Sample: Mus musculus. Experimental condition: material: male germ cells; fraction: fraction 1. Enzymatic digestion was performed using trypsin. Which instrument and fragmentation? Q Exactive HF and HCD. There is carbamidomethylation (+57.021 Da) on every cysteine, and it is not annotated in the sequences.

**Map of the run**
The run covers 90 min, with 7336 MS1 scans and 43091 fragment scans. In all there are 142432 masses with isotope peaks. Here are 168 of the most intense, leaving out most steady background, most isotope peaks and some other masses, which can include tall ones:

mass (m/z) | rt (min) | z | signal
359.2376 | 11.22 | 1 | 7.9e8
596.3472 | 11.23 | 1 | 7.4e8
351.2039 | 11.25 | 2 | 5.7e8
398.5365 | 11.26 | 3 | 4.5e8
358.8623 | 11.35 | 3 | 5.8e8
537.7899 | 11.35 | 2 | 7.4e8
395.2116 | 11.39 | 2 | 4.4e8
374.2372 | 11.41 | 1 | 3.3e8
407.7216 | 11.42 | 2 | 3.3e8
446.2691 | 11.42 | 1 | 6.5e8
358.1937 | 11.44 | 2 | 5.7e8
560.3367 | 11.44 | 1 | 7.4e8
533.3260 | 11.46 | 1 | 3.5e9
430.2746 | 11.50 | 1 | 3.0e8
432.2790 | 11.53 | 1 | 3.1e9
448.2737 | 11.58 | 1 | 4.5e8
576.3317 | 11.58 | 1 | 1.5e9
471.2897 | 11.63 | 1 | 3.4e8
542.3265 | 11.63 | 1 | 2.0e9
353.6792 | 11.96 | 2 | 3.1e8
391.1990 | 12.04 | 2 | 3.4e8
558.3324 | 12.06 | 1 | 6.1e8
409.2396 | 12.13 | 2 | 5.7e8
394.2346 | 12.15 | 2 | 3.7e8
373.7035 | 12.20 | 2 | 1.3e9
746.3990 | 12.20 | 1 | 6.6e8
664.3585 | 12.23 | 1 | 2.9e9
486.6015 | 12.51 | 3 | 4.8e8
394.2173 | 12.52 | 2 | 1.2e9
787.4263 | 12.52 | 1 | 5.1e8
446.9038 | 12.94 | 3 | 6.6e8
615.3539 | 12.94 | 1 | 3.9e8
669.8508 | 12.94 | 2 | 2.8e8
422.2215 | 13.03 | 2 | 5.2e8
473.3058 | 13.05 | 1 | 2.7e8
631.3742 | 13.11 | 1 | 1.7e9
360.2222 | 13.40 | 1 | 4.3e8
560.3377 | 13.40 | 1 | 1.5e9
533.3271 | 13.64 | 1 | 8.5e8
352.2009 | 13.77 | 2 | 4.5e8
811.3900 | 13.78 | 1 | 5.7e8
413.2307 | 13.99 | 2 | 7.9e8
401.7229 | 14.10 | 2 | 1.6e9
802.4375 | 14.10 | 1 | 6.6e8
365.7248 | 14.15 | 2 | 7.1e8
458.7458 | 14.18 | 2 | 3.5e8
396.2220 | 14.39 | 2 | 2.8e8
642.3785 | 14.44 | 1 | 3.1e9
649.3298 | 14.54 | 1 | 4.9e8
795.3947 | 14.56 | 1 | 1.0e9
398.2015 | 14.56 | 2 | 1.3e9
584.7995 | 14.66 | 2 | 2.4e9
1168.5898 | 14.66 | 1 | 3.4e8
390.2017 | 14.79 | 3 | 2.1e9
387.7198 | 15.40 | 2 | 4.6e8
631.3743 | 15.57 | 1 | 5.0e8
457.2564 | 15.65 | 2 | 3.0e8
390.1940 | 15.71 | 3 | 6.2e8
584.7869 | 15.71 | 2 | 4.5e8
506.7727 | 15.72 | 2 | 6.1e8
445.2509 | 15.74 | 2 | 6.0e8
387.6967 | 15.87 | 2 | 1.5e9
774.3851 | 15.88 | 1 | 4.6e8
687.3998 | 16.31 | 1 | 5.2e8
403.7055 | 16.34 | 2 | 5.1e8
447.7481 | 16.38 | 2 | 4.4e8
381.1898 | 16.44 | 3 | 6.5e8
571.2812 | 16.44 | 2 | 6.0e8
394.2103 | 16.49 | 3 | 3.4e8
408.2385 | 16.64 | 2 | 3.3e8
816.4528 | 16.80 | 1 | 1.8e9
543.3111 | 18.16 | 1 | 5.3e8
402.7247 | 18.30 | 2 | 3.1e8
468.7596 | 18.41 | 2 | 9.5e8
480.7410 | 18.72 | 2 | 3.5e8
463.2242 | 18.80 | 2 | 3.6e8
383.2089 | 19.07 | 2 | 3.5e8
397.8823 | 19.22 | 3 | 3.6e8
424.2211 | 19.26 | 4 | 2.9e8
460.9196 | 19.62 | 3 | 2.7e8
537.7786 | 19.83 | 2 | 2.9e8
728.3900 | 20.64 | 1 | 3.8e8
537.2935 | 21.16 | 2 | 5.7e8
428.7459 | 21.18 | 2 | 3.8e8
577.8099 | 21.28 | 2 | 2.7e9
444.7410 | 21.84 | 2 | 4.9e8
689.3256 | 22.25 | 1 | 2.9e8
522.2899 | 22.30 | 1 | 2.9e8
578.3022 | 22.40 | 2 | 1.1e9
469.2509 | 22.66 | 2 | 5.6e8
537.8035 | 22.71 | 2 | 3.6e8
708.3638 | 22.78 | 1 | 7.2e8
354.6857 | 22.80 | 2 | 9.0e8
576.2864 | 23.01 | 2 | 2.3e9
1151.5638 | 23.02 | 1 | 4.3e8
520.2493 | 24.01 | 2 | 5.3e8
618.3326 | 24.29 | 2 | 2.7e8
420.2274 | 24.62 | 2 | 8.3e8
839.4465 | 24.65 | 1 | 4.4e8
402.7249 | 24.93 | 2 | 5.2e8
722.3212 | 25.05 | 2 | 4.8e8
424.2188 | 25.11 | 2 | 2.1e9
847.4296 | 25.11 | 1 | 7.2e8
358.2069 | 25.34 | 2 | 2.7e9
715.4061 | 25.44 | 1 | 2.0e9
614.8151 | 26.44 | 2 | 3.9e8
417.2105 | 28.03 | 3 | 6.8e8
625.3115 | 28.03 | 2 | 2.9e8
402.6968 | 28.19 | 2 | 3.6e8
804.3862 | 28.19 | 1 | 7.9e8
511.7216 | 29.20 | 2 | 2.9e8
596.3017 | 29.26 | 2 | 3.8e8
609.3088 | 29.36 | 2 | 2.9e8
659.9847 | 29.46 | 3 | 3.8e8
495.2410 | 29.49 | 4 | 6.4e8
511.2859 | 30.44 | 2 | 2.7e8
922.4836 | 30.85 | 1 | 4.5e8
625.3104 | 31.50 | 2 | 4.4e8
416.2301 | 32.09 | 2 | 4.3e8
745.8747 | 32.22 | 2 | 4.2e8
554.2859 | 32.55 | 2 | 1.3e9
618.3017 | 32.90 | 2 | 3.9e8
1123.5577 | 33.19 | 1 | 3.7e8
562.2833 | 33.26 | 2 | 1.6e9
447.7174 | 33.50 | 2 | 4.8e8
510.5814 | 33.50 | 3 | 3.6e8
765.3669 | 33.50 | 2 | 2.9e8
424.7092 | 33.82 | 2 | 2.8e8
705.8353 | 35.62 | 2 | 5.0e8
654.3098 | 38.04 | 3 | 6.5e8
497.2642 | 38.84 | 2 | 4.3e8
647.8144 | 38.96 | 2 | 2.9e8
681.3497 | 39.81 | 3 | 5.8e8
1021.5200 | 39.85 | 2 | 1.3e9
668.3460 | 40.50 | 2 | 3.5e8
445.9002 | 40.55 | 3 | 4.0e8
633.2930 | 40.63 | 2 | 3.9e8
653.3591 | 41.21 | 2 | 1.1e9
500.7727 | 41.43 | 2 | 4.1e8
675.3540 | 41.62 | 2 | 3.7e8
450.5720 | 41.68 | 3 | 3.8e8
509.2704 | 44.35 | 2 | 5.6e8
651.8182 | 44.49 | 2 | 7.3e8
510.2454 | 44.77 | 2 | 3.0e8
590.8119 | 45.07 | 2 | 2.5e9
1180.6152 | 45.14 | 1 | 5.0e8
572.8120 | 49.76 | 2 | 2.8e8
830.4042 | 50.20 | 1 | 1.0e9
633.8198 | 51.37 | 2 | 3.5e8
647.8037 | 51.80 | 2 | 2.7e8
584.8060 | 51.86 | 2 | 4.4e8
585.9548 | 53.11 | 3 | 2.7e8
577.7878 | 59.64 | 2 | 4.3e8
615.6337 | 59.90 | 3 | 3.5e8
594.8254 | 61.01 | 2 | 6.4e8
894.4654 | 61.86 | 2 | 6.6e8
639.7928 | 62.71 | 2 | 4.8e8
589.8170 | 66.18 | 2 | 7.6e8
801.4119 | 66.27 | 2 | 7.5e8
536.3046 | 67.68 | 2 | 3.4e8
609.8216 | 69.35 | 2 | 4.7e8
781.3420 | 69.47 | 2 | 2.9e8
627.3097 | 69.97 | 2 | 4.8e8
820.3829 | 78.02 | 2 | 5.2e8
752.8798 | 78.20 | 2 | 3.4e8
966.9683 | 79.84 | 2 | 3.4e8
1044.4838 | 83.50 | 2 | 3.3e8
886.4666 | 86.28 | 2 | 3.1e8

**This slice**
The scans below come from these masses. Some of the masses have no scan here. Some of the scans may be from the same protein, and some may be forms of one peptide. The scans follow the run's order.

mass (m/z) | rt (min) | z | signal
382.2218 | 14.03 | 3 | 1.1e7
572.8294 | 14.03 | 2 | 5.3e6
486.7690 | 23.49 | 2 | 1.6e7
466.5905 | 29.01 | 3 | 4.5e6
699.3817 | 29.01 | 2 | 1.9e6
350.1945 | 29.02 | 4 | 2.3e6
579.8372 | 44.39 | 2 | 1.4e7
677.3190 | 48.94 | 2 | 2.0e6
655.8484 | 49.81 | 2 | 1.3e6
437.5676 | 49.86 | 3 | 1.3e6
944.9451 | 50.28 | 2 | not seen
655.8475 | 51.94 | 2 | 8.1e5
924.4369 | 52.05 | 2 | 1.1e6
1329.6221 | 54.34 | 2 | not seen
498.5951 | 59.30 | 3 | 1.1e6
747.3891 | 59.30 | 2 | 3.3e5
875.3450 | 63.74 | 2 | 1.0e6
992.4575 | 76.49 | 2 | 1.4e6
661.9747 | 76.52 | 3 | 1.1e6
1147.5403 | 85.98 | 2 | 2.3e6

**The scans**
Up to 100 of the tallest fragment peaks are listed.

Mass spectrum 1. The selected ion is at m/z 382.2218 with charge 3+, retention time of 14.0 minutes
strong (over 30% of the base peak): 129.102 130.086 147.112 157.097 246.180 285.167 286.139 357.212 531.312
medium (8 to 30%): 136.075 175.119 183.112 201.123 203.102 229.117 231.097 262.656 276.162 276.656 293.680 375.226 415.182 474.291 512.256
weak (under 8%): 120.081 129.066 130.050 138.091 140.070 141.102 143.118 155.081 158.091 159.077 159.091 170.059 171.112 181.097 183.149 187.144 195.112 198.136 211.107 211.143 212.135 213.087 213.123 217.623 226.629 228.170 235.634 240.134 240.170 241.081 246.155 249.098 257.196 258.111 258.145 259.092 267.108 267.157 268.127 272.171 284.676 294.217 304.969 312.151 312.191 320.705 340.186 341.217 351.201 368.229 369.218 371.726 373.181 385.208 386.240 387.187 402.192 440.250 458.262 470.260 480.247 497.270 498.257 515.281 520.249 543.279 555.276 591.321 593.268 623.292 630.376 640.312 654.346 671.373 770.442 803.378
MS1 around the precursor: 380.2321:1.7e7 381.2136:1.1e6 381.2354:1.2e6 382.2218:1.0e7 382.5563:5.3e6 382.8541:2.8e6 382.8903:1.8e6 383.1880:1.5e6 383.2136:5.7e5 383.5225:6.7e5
Matches:
#1 KKEEVGVEVK, 0.99
Protein: F-box only protein 21 (Fbxo21, Q8VDH1)
Peak identities: 147.112 = y1, 246.180 = y2, 375.226 = y3, 474.291 = y4, 531.312 = y5, 630.376 = y6, 257.196 = b2, 129.102 = b2^2, 386.240 = b3, 515.281 = b4, 258.145 = b4^2, 671.373 = b6, 770.442 = b7, 130.086 = y1-NH3, 228.170 = y2-H2O, 357.212 = y3-H2O, 240.170 = b2-NH3, 368.229 = b3-H2O, 369.218 = b3-NH3, 497.270 = b4-H2O, 498.257 = b4-NH3, 654.346 = b6-NH3, 157.097 = VG internal, 201.123 = EV-CO internal, 211.107 = EV-H2O internal, 229.117 = EV internal, 231.097 = EE-CO internal, 241.081 = EE-H2O internal, 259.092 = EE internal, 268.127 = EVG-H2O internal, 286.139 = EVG internal, 385.208 = EVGV internal, 387.187 = KEE internal, 415.182 = EEVG internal

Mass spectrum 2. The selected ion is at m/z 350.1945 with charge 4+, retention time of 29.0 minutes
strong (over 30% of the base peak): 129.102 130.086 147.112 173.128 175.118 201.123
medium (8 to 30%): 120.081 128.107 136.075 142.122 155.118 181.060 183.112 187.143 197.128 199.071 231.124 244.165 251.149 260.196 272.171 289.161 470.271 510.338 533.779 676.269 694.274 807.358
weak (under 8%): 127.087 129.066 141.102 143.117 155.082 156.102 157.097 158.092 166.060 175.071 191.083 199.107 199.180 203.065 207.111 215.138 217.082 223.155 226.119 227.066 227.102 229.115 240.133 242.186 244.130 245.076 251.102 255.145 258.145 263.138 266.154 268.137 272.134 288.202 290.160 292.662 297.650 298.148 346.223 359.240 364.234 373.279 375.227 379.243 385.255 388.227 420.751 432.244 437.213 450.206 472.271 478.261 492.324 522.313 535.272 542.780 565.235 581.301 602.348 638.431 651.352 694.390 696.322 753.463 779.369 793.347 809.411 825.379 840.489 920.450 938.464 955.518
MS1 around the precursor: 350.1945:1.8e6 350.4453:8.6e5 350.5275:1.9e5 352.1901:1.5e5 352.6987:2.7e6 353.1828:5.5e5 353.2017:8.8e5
Matches:
#1 ITVEDSDKHLLK, 0.99
Protein: Mitochondrial disaggregase (Clpb, Q60649)
Peak identities: 147.112 = y1, 260.196 = y2, 373.279 = y3, 187.143 = y3^2, 510.338 = y4, 638.431 = y5, 753.463 = y6, 840.489 = y7, 420.751 = y7^2, 955.518 = y8, 478.261 = y8^2, 542.780 = y9^2, 215.138 = b2, 129.102 = y1-H2O, 130.086 = y1-NH3, 242.186 = y2-H2O, 492.324 = y4-H2O, 533.779 = y9-H2O^2, 197.128 = b2-H2O, 364.234 = HLL internal, 379.243 = KHL internal

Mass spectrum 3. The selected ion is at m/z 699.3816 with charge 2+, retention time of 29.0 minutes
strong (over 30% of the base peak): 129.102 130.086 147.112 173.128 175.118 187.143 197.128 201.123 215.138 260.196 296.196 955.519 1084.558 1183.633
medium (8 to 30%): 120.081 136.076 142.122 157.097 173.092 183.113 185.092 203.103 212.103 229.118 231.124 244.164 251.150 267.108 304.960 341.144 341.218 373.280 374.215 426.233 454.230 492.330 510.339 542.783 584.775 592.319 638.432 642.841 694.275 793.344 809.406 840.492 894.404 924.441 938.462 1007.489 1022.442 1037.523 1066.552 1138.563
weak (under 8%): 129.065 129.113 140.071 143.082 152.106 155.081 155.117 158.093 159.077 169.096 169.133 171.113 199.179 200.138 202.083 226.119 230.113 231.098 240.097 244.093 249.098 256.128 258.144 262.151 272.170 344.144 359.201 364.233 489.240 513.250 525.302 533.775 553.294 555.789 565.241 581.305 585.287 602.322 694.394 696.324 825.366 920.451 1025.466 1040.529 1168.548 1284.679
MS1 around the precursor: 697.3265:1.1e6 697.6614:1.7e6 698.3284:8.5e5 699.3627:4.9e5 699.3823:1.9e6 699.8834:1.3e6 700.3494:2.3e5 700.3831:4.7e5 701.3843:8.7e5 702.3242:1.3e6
The same neutral mass as scan 2, in a different charge state and at about the same time. Shared peaks include that scan's y1, y2, y3, y4, y5, y7, y8 and y9^2.
Matches:
#1 ITVEDSDKHLLK, 0.99
Protein: Mitochondrial disaggregase (Clpb, Q60649)
Peak identities: 147.112 = y1, 260.196 = y2, 373.280 = y3, 510.339 = y4, 638.432 = y5, 840.492 = y7, 955.519 = y8, 1084.558 = y9, 542.783 = y9^2, 1183.633 = y10, 592.319 = y10^2, 1284.679 = y11, 642.841 = y11^2, 215.138 = b2, 513.250 = b9^2, 1138.563 = b10, 129.102 = y1-H2O, 130.086 = y1-NH3, 492.330 = y4-H2O, 1066.552 = y9-H2O, 533.775 = y9-H2O^2, 197.128 = b2-H2O, 296.196 = b3-H2O, 187.143 = a2, 173.128 = TV-CO internal, 183.113 = TV-H2O internal, 201.123 = TV internal, 229.118 = VE internal, 251.150 = HL internal, 344.144 = VED internal, 364.233 = HLL internal

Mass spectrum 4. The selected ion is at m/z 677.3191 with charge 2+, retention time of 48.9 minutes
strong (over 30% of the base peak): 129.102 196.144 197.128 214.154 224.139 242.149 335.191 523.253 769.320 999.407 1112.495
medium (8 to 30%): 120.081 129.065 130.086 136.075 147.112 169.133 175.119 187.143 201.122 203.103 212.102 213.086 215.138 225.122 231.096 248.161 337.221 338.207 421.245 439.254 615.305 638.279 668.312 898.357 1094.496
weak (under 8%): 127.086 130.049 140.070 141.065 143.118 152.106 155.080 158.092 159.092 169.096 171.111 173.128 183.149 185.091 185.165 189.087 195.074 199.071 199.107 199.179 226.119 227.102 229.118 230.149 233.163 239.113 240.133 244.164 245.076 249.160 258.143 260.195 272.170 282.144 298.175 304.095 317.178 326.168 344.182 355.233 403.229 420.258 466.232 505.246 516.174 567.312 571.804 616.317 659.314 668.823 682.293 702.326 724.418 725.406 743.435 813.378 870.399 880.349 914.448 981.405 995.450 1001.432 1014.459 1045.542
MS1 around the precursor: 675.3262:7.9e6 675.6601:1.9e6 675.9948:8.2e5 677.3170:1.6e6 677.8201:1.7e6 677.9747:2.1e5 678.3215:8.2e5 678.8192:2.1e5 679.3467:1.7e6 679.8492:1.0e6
Matches:
#1 QILTEMDGMSTK, 0.99
Protein: Transitional endoplasmic reticulum ATPase (Vcp, Q01853)
Peak identities: 147.112 = y1, 248.161 = y2, 335.191 = y3, 466.232 = y4, 523.253 = y5, 638.279 = y6, 769.320 = y7, 898.357 = y8, 999.407 = y9, 1112.495 = y10, 242.149 = b2, 355.233 = b3, 129.102 = y1-H2O, 130.086 = y1-NH3, 230.149 = y2-H2O, 317.178 = y3-H2O, 505.246 = y5-H2O, 880.349 = y8-H2O, 981.405 = y9-H2O, 224.139 = b2-H2O, 225.122 = b2-NH3, 337.221 = b3-H2O, 338.207 = b3-NH3, 439.254 = b4-NH3, 567.312 = b5-H2O, 813.378 = b7-H2O, 870.399 = b8-H2O, 1001.432 = b9-H2O, 214.154 = a2, 668.312 = precursor-H2O^2, 187.143 = LT-CO internal, 189.087 = ST internal, 197.128 = LT-H2O internal, 203.103 = TE-CO internal, 213.086 = TE-H2O internal, 215.138 = LT internal, 231.096 = TE internal, 304.095 = MDG internal, 326.168 = LTE-H2O internal, 344.182 = LTE internal

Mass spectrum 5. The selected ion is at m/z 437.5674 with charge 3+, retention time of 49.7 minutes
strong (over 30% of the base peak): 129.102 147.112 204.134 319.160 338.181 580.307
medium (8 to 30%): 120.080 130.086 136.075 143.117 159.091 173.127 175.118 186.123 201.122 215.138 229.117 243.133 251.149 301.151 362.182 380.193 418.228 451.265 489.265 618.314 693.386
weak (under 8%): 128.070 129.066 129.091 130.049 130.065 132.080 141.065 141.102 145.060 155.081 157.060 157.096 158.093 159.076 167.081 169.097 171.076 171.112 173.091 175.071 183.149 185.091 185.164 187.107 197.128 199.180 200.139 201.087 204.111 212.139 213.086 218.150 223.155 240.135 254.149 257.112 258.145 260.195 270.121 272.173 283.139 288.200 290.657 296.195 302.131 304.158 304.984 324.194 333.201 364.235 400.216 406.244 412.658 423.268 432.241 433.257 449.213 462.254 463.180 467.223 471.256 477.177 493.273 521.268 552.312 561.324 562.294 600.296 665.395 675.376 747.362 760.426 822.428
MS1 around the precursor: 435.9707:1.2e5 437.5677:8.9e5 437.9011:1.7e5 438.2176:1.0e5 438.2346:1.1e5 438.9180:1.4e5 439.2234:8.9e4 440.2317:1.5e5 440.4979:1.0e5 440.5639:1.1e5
Matches:
#1 SLHLELEAVN[Deamidated]GK, 0.99
Protein: Intersectin-2 (Itsn2, Q9Z0R6)
Peak identities: 147.112 = y1, 204.134 = y2, 319.160 = y3, 418.228 = y4, 489.265 = y5, 201.122 = b2, 338.181 = b3, 451.265 = b4, 580.307 = b5, 290.657 = b5^2, 693.386 = b6, 822.428 = b7, 129.102 = y1-H2O, 130.086 = y1-NH3, 186.123 = y2-H2O, 187.107 = y2-NH3, 301.151 = y3-H2O, 302.131 = y3-NH3, 400.216 = y4-H2O, 600.296 = y6-H2O, 433.257 = b4-H2O, 562.294 = b5-H2O, 675.376 = b6-H2O, 173.127 = a2, 423.268 = a4, 552.312 = a5, 665.395 = a6, 143.117 = AV-CO internal, 171.112 = AV internal, 173.091 = EA-CO internal, 201.087 = EA internal, 215.138 = LE-CO internal, 223.155 = LH-CO internal, 243.133 = LE internal, 251.149 = LH internal, 362.182 = HLE-H2O internal, 364.235 = LHL internal, 380.193 = HLE internal, 493.273 = LHLE internal

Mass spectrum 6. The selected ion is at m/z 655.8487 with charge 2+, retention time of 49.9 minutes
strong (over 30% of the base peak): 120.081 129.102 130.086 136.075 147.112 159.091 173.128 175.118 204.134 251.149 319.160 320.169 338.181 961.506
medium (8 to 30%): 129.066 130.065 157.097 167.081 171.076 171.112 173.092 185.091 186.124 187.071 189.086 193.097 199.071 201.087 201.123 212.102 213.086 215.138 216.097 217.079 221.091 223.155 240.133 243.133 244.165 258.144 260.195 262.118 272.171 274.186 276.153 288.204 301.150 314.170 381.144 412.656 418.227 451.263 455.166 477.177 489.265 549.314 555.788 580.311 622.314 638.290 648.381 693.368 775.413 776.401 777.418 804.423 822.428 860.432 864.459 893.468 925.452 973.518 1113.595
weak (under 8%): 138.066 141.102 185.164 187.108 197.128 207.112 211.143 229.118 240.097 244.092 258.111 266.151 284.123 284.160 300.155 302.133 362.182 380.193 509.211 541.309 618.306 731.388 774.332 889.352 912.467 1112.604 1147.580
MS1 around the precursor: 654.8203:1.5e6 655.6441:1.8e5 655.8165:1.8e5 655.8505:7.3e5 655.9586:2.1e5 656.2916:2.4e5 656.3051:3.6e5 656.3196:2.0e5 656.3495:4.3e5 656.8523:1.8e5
The same neutral mass as scan 5, in a different charge state and at about the same time. Recurring here: scan 5's b4, b5, b7, y1, y2, y3, y4 and y5.
Matches:
#1 SLHLELEAVN[Deamidated]GK, 0.99
Protein: Intersectin-2 (Itsn2, Q9Z0R6)
Peak identities: 147.112 = y1, 204.134 = y2, 319.160 = y3, 418.227 = y4, 489.265 = y5, 618.306 = y6, 731.388 = y7, 860.432 = y8, 973.518 = y9, 555.788 = y10^2, 201.123 = b2, 338.181 = b3, 451.263 = b4, 580.311 = b5, 822.428 = b7, 893.468 = b8, 129.102 = y1-H2O, 130.086 = y1-NH3, 186.124 = y2-H2O, 187.108 = y2-NH3, 301.150 = y3-H2O, 302.133 = y3-NH3, 320.169 = b3-H2O, 804.423 = b7-H2O, 173.128 = a2, 300.155 = EAV internal, 314.170 = LEA internal, 362.182 = HLE-H2O internal, 380.193 = HLE internal

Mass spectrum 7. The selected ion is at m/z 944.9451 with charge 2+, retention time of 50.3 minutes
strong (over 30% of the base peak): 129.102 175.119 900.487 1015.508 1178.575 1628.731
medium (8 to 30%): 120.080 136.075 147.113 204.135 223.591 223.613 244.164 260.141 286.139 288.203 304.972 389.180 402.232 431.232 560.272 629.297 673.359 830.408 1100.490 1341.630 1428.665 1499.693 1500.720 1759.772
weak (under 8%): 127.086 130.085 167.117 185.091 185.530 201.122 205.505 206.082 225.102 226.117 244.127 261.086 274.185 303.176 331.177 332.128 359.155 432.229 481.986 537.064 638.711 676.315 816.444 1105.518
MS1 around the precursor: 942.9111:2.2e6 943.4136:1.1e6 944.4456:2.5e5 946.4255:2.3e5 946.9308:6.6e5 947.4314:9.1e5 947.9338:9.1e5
Matches:
#1 KMEASYYDNIIEQQR via the M+1 peak, 0.99
Protein: Dedicator of cytokinesis protein 3 (Dock3, Q8CIQ7)
Peak identities: 175.119 = y1, 303.176 = y2, 431.232 = y3, 560.272 = y4, 673.359 = y5, 900.487 = y7, 1015.508 = y8, 1178.575 = y9, 1341.630 = y10, 1428.665 = y11, 1499.693 = y12, 1628.731 = y13, 1759.772 = y14, 260.141 = b2, 389.180 = b3, 261.086 = ME internal, 332.128 = MEA internal, 136.075 = immonium Y

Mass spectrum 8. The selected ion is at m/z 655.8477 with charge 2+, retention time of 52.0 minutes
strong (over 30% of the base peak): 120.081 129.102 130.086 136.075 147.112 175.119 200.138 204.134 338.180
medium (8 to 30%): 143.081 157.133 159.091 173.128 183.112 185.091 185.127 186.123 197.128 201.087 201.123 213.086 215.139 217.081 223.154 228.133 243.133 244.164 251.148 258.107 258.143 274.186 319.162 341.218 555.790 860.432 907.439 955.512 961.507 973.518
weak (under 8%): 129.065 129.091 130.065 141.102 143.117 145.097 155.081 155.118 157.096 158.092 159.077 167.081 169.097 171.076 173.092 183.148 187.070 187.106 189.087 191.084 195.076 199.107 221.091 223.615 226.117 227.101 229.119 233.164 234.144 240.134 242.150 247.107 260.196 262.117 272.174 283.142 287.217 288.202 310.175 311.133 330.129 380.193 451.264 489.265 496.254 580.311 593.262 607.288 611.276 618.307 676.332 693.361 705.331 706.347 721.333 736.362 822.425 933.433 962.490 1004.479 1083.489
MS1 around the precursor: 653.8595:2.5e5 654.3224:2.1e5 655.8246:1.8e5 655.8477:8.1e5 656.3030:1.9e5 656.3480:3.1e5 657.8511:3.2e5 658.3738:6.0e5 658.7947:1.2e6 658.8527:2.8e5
Same neutral mass as scan 5, in a different charge state, but 2 min later. Shared peaks include that scan's b3, b4, b5, b7, y1, y2, y3 and y5.
Matches:
#1 SLHLELEAVN[Deamidated]GK, 0.99
Protein: Intersectin-2 (Itsn2, Q9Z0R6)
Peak identities: 147.112 = y1, 204.134 = y2, 319.162 = y3, 489.265 = y5, 618.307 = y6, 860.432 = y8, 973.518 = y9, 555.790 = y10^2, 201.123 = b2, 338.180 = b3, 451.264 = b4, 580.311 = b5, 822.425 = b7, 129.102 = y1-H2O, 130.086 = y1-NH3, 186.123 = y2-H2O, 187.106 = y2-NH3, 955.512 = y9-H2O, 183.112 = b2-H2O, 173.128 = a2, 380.193 = HLE internal

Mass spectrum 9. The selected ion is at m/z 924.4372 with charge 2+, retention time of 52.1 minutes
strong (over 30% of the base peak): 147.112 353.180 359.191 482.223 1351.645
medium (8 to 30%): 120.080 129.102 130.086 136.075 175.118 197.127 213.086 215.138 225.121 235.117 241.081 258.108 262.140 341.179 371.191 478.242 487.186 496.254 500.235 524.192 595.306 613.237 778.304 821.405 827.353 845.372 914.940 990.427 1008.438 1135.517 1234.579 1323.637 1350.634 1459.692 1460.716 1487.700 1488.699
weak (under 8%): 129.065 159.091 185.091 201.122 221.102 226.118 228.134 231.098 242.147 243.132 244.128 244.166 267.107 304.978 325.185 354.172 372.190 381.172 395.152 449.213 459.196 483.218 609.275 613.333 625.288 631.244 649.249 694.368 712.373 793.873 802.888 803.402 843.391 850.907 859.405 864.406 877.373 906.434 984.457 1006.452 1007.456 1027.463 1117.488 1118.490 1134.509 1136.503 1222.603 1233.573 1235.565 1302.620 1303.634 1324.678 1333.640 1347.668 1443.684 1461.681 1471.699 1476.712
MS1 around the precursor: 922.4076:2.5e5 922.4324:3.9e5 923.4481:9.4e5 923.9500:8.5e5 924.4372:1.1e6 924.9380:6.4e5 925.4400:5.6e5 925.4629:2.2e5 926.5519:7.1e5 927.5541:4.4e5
Matches:
#1 ELQELVQYPVEHPDK and an aluminium ion in place of three protons (+23.958 Da), position not fixed by the fragments, 0.90
Protein: Transitional endoplasmic reticulum ATPase (Vcp, Q01853)
Peak identities: 147.112 = y1, 262.140 = y2, 359.191 = y3, 496.254 = y4, 649.249 = y5, 845.372 = y7, 1008.438 = y8, 1136.503 = y9, 1235.565 = y10, 243.132 = b2, 371.191 = b3, 500.235 = b4, 793.873 = b13^2, 129.102 = y1-H2O, 130.086 = y1-NH3, 244.128 = y2-H2O, 341.179 = y3-H2O, 478.242 = y4-H2O, 631.244 = y5-H2O, 827.353 = y7-H2O, 990.427 = y8-H2O, 1118.490 = y9-H2O, 609.275 = y10-H2O^2, 1459.692 = y12-H2O, 850.907 = y14-H2O^2, 225.121 = b2-H2O, 353.180 = b3-H2O, 354.172 = b3-NH3, 482.223 = b4-H2O, 595.306 = b5-H2O, 694.368 = b6-H2O, 1471.699 = b12-H2O, 215.138 = a2, 185.091 = PD-CO internal, 197.127 = PV internal, 213.086 = PD internal, 228.134 = VQ internal, 235.117 = HP internal, 242.147 = LQ internal, 258.108 = QE internal, 487.186 = PVE[Cation:Al]H internal, 136.075 = immonium Y

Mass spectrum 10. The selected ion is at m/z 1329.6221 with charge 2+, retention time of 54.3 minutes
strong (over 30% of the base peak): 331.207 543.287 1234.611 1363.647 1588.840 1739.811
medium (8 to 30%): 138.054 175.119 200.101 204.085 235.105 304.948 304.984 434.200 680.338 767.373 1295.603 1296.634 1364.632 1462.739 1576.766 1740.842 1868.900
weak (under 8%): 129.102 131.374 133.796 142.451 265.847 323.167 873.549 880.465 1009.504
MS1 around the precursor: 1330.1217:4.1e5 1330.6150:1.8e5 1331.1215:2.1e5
Matches:
#1 YAAQENLEYNVEPQEISHPDVGR, 0.99
Protein: F-box only protein 21 (Fbxo21, Q8VDH1)
Peak identities: 175.119 = y1, 331.207 = y3, 543.287 = y5, 680.338 = y6, 767.373 = y7, 880.465 = y8, 1009.504 = y9, 1234.611 = y11, 1363.647 = y12, 1462.739 = y13, 1576.766 = y14, 1739.811 = y15, 1868.900 = y16, 235.105 = b2, 434.200 = b4, 1295.603 = b11, 200.101 = AQ internal

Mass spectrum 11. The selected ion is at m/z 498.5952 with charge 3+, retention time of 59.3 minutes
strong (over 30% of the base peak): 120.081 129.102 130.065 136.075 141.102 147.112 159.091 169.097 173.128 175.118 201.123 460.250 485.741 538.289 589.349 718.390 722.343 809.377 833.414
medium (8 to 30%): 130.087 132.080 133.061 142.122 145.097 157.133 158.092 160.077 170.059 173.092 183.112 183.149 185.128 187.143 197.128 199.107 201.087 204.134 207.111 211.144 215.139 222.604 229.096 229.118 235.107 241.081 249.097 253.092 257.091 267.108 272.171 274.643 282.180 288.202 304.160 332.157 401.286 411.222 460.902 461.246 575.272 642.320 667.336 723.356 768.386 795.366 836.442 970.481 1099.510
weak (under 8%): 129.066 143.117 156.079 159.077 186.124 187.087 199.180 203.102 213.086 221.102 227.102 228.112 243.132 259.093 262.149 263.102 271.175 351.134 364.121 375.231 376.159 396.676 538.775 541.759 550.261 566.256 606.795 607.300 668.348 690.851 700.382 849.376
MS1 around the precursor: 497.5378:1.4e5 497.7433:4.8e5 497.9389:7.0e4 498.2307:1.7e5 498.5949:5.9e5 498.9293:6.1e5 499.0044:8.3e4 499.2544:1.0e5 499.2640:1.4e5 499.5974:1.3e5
Matches:
#1 LPALEHDEGMLLR, 0.99
Protein: Dedicator of cytokinesis protein 3 (Dock3, Q8CIQ7)
Peak identities: 175.118 = y1, 288.202 = y2, 401.286 = y3, 589.349 = y5, 718.390 = y6, 833.414 = y7, 970.481 = y8, 485.741 = y8^2, 1099.510 = y9, 550.261 = y9^2, 606.795 = y10^2, 642.320 = y11^2, 690.851 = y12^2, 460.902 = y12^3, 211.144 = b2, 282.180 = b3, 158.092 = y1-NH3, 271.175 = y2-NH3, 700.382 = y6-H2O, 183.149 = a2, 411.222 = PALE internal, 607.300 = y10^2 isotope

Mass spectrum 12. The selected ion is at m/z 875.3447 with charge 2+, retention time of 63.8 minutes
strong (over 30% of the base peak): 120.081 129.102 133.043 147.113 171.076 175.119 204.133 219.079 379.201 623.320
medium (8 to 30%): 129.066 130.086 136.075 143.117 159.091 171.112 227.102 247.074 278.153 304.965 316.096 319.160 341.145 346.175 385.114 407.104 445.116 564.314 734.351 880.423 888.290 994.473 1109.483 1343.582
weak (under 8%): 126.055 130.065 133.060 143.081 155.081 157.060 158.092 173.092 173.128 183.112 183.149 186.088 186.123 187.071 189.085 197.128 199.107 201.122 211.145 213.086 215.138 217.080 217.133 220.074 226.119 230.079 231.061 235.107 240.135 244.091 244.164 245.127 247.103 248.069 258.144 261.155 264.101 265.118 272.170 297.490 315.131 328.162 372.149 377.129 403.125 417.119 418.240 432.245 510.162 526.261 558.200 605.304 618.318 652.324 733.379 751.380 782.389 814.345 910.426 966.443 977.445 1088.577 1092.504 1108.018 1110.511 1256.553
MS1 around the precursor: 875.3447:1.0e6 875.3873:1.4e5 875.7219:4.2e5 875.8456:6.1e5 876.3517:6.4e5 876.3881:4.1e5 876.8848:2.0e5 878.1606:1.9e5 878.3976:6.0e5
Matches:
#1 DMCSFDNEQPFTMK, 0.99
Protein: Protein kinase C iota type (Prkci, Q62074)
Peak identities: 147.113 = y1, 278.153 = y2, 379.201 = y3, 526.261 = y4, 623.320 = y5, 751.380 = y6, 880.423 = y7, 994.473 = y8, 1109.483 = y9, 1256.553 = y10, 1343.582 = y11, 247.074 = b2, 407.104 = b3, 129.102 = y1-H2O, 130.086 = y1-NH3, 605.304 = y5-H2O, 733.379 = y6-H2O, 734.351 = y6-NH3, 977.445 = y8-NH3, 219.079 = a2, 328.162 = PFT-H2O internal, 346.175 = PFT internal, 372.149 = NEQ internal, 510.162 = CSFD internal, 120.081 = immonium F, 133.043 = immonium C(cam)

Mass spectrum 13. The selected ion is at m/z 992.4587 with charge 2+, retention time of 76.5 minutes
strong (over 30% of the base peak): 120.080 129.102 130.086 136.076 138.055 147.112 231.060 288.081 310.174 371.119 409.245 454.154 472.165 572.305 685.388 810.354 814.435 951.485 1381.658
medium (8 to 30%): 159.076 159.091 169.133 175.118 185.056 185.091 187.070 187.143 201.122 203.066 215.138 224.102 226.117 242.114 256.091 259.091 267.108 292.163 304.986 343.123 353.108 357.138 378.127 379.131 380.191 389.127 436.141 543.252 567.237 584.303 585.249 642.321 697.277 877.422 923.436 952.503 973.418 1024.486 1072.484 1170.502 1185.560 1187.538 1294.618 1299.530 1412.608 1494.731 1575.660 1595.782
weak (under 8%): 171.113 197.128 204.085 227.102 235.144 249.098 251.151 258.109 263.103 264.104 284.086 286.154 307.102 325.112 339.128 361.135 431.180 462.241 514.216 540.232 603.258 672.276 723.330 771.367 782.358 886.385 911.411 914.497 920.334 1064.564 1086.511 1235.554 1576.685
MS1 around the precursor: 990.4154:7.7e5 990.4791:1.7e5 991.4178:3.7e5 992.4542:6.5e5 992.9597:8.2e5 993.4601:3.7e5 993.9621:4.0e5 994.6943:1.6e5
Matches:
#1 DDGTTLSDDIHELYVYK, 0.99
Protein: Dedicator of cytokinesis protein 3 (Dock3, Q8CIQ7)
Peak identities: 147.112 = y1, 310.174 = y2, 409.245 = y3, 572.305 = y4, 685.388 = y5, 814.435 = y6, 951.485 = y7, 1064.564 = y8, 1294.618 = y10, 1381.658 = y11, 1494.731 = y12, 1595.782 = y13, 877.422 = y15^2, 231.060 = b2, 288.081 = b3, 389.127 = b4, 603.258 = b6, 920.334 = b9, 1170.502 = b11, 1299.530 = b12, 1412.608 = b13, 1575.660 = b14, 129.102 = y1-H2O, 130.086 = y1-NH3, 292.163 = y2-H2O, 371.119 = b4-H2O, 472.165 = b5-H2O, 585.249 = b6-H2O, 672.276 = b7-H2O, 203.066 = a2, 361.135 = a4, 159.076 = GT internal, 187.143 = TL-CO internal, 197.128 = TL-H2O internal, 201.122 = LS internal, 215.138 = TL internal, 249.098 = HE-H2O internal, 251.151 = IH internal, 267.108 = HE internal, 380.191 = IHE internal, 543.252 = HELY internal, 136.076 = immonium Y

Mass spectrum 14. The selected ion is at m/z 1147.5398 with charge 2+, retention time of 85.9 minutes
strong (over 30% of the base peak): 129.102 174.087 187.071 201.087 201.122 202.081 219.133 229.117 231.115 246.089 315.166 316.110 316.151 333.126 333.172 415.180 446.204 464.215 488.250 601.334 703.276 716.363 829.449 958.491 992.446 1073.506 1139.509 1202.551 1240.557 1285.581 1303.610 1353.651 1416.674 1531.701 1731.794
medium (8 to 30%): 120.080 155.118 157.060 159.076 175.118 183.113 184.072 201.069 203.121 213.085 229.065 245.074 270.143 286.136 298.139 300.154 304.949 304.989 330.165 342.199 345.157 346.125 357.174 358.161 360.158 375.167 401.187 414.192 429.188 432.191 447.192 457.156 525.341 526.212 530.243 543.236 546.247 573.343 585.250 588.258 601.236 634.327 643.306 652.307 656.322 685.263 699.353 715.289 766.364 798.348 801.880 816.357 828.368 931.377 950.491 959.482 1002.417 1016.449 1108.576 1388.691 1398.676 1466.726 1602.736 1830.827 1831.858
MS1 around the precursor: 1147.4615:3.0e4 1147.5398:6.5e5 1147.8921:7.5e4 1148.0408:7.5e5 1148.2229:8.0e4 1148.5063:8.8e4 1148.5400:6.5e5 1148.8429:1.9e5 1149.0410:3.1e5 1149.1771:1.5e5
Matches:
#1 KMDLIDLEDETIDAEVMNSL, 0.99
Protein: Transitional endoplasmic reticulum ATPase (Vcp, Q01853)
Peak identities: 219.133 = y2, 333.172 = y3, 464.215 = y4, 375.167 = b3, 488.250 = b4, 601.334 = b5, 716.363 = b6, 829.449 = b7, 958.491 = b8, 1073.506 = b9, 1202.551 = b10, 1303.610 = b11, 652.307 = b11^2, 1416.674 = b12, 1531.701 = b13, 766.364 = b13^2, 1602.736 = b14, 801.880 = b14^2, 1731.794 = b15, 201.122 = y2-H2O, 315.166 = y3-H2O, 316.151 = y3-NH3, 446.204 = y4-H2O, 447.192 = y4-NH3, 1285.581 = b11-H2O, 643.306 = b11-H2O^2, 1398.676 = b12-H2O, 573.343 = a5, 1388.691 = a12, 159.076 = DA-CO internal, 174.087 = NS-CO internal, 184.072 = NS-H2O internal, 187.071 = DA internal, 201.087 = AE internal, 202.081 = NS internal, 203.121 = VM-CO internal, 229.117 = DL internal, 231.115 = VM internal, 245.074 = ED internal, 246.089 = MN internal, 300.154 = IDA internal, 316.110 = DAE internal, 330.165 = TID internal, 342.199 = DLI internal, 345.157 = VMN internal, 346.125 = DET internal, 358.161 = DLE internal, 360.158 = MDL internal, 415.180 = DAEV internal, 432.191 = VMNS internal

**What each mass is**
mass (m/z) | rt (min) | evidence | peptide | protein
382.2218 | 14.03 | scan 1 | KKEEVGVEVK | Fbxo21
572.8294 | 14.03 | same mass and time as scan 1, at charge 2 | KKEEVGVEVK | Fbxo21
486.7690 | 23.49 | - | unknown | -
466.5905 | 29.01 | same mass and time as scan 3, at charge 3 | ITVEDSDKHLLK | Clpb
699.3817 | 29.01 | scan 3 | ITVEDSDKHLLK | Clpb
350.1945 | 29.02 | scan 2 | ITVEDSDKHLLK | Clpb
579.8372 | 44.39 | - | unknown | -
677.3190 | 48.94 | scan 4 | QILTEMDGMSTK | Vcp
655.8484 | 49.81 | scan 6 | SLHLELEAVN[Deamidated]GK | Itsn2
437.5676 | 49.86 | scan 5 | SLHLELEAVN[Deamidated]GK | Itsn2
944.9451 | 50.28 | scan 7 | KMEASYYDNIIEQQR via the M+1 peak | Dock3
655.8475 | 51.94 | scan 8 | SLHLELEAVN[Deamidated]GK | Itsn2
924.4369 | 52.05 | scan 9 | ELQELVQYPVEHPDK + an aluminium ion in place of three protons (+23.958 Da) (site open) | Vcp
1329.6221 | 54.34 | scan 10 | YAAQENLEYNVEPQEISHPDVGR | Fbxo21
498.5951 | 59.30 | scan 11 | LPALEHDEGMLLR | Dock3
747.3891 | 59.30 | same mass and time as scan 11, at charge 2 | LPALEHDEGMLLR | Dock3
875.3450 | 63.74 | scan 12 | DMCSFDNEQPFTMK | Prkci
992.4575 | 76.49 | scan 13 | DDGTTLSDDIHELYVYK | Dock3
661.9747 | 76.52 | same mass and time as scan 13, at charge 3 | DDGTTLSDDIHELYVYK | Dock3
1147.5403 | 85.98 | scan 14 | KMDLIDLEDETIDAEVMNSL | Vcp

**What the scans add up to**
- Scans 1 and 10: 2 peptides of F-box only protein 21 (Fbxo21, Q8VDH1). These scans cover residues 482-491 and 562-584 of its 627 residues.
- Scans 4, 9 and 14: 3 peptides of Transitional endoplasmic reticulum ATPase (Vcp, Q01853). These scans cover residues 426-445, 488-502 and 603-614 of its 806 residues.
- Scans 7, 11 and 13: 3 peptides of Dedicator of cytokinesis protein 3 (Dock3, Q8CIQ7). These scans cover residues 533-549, 1332-1346 and 1979-1991 of its 2027 residues.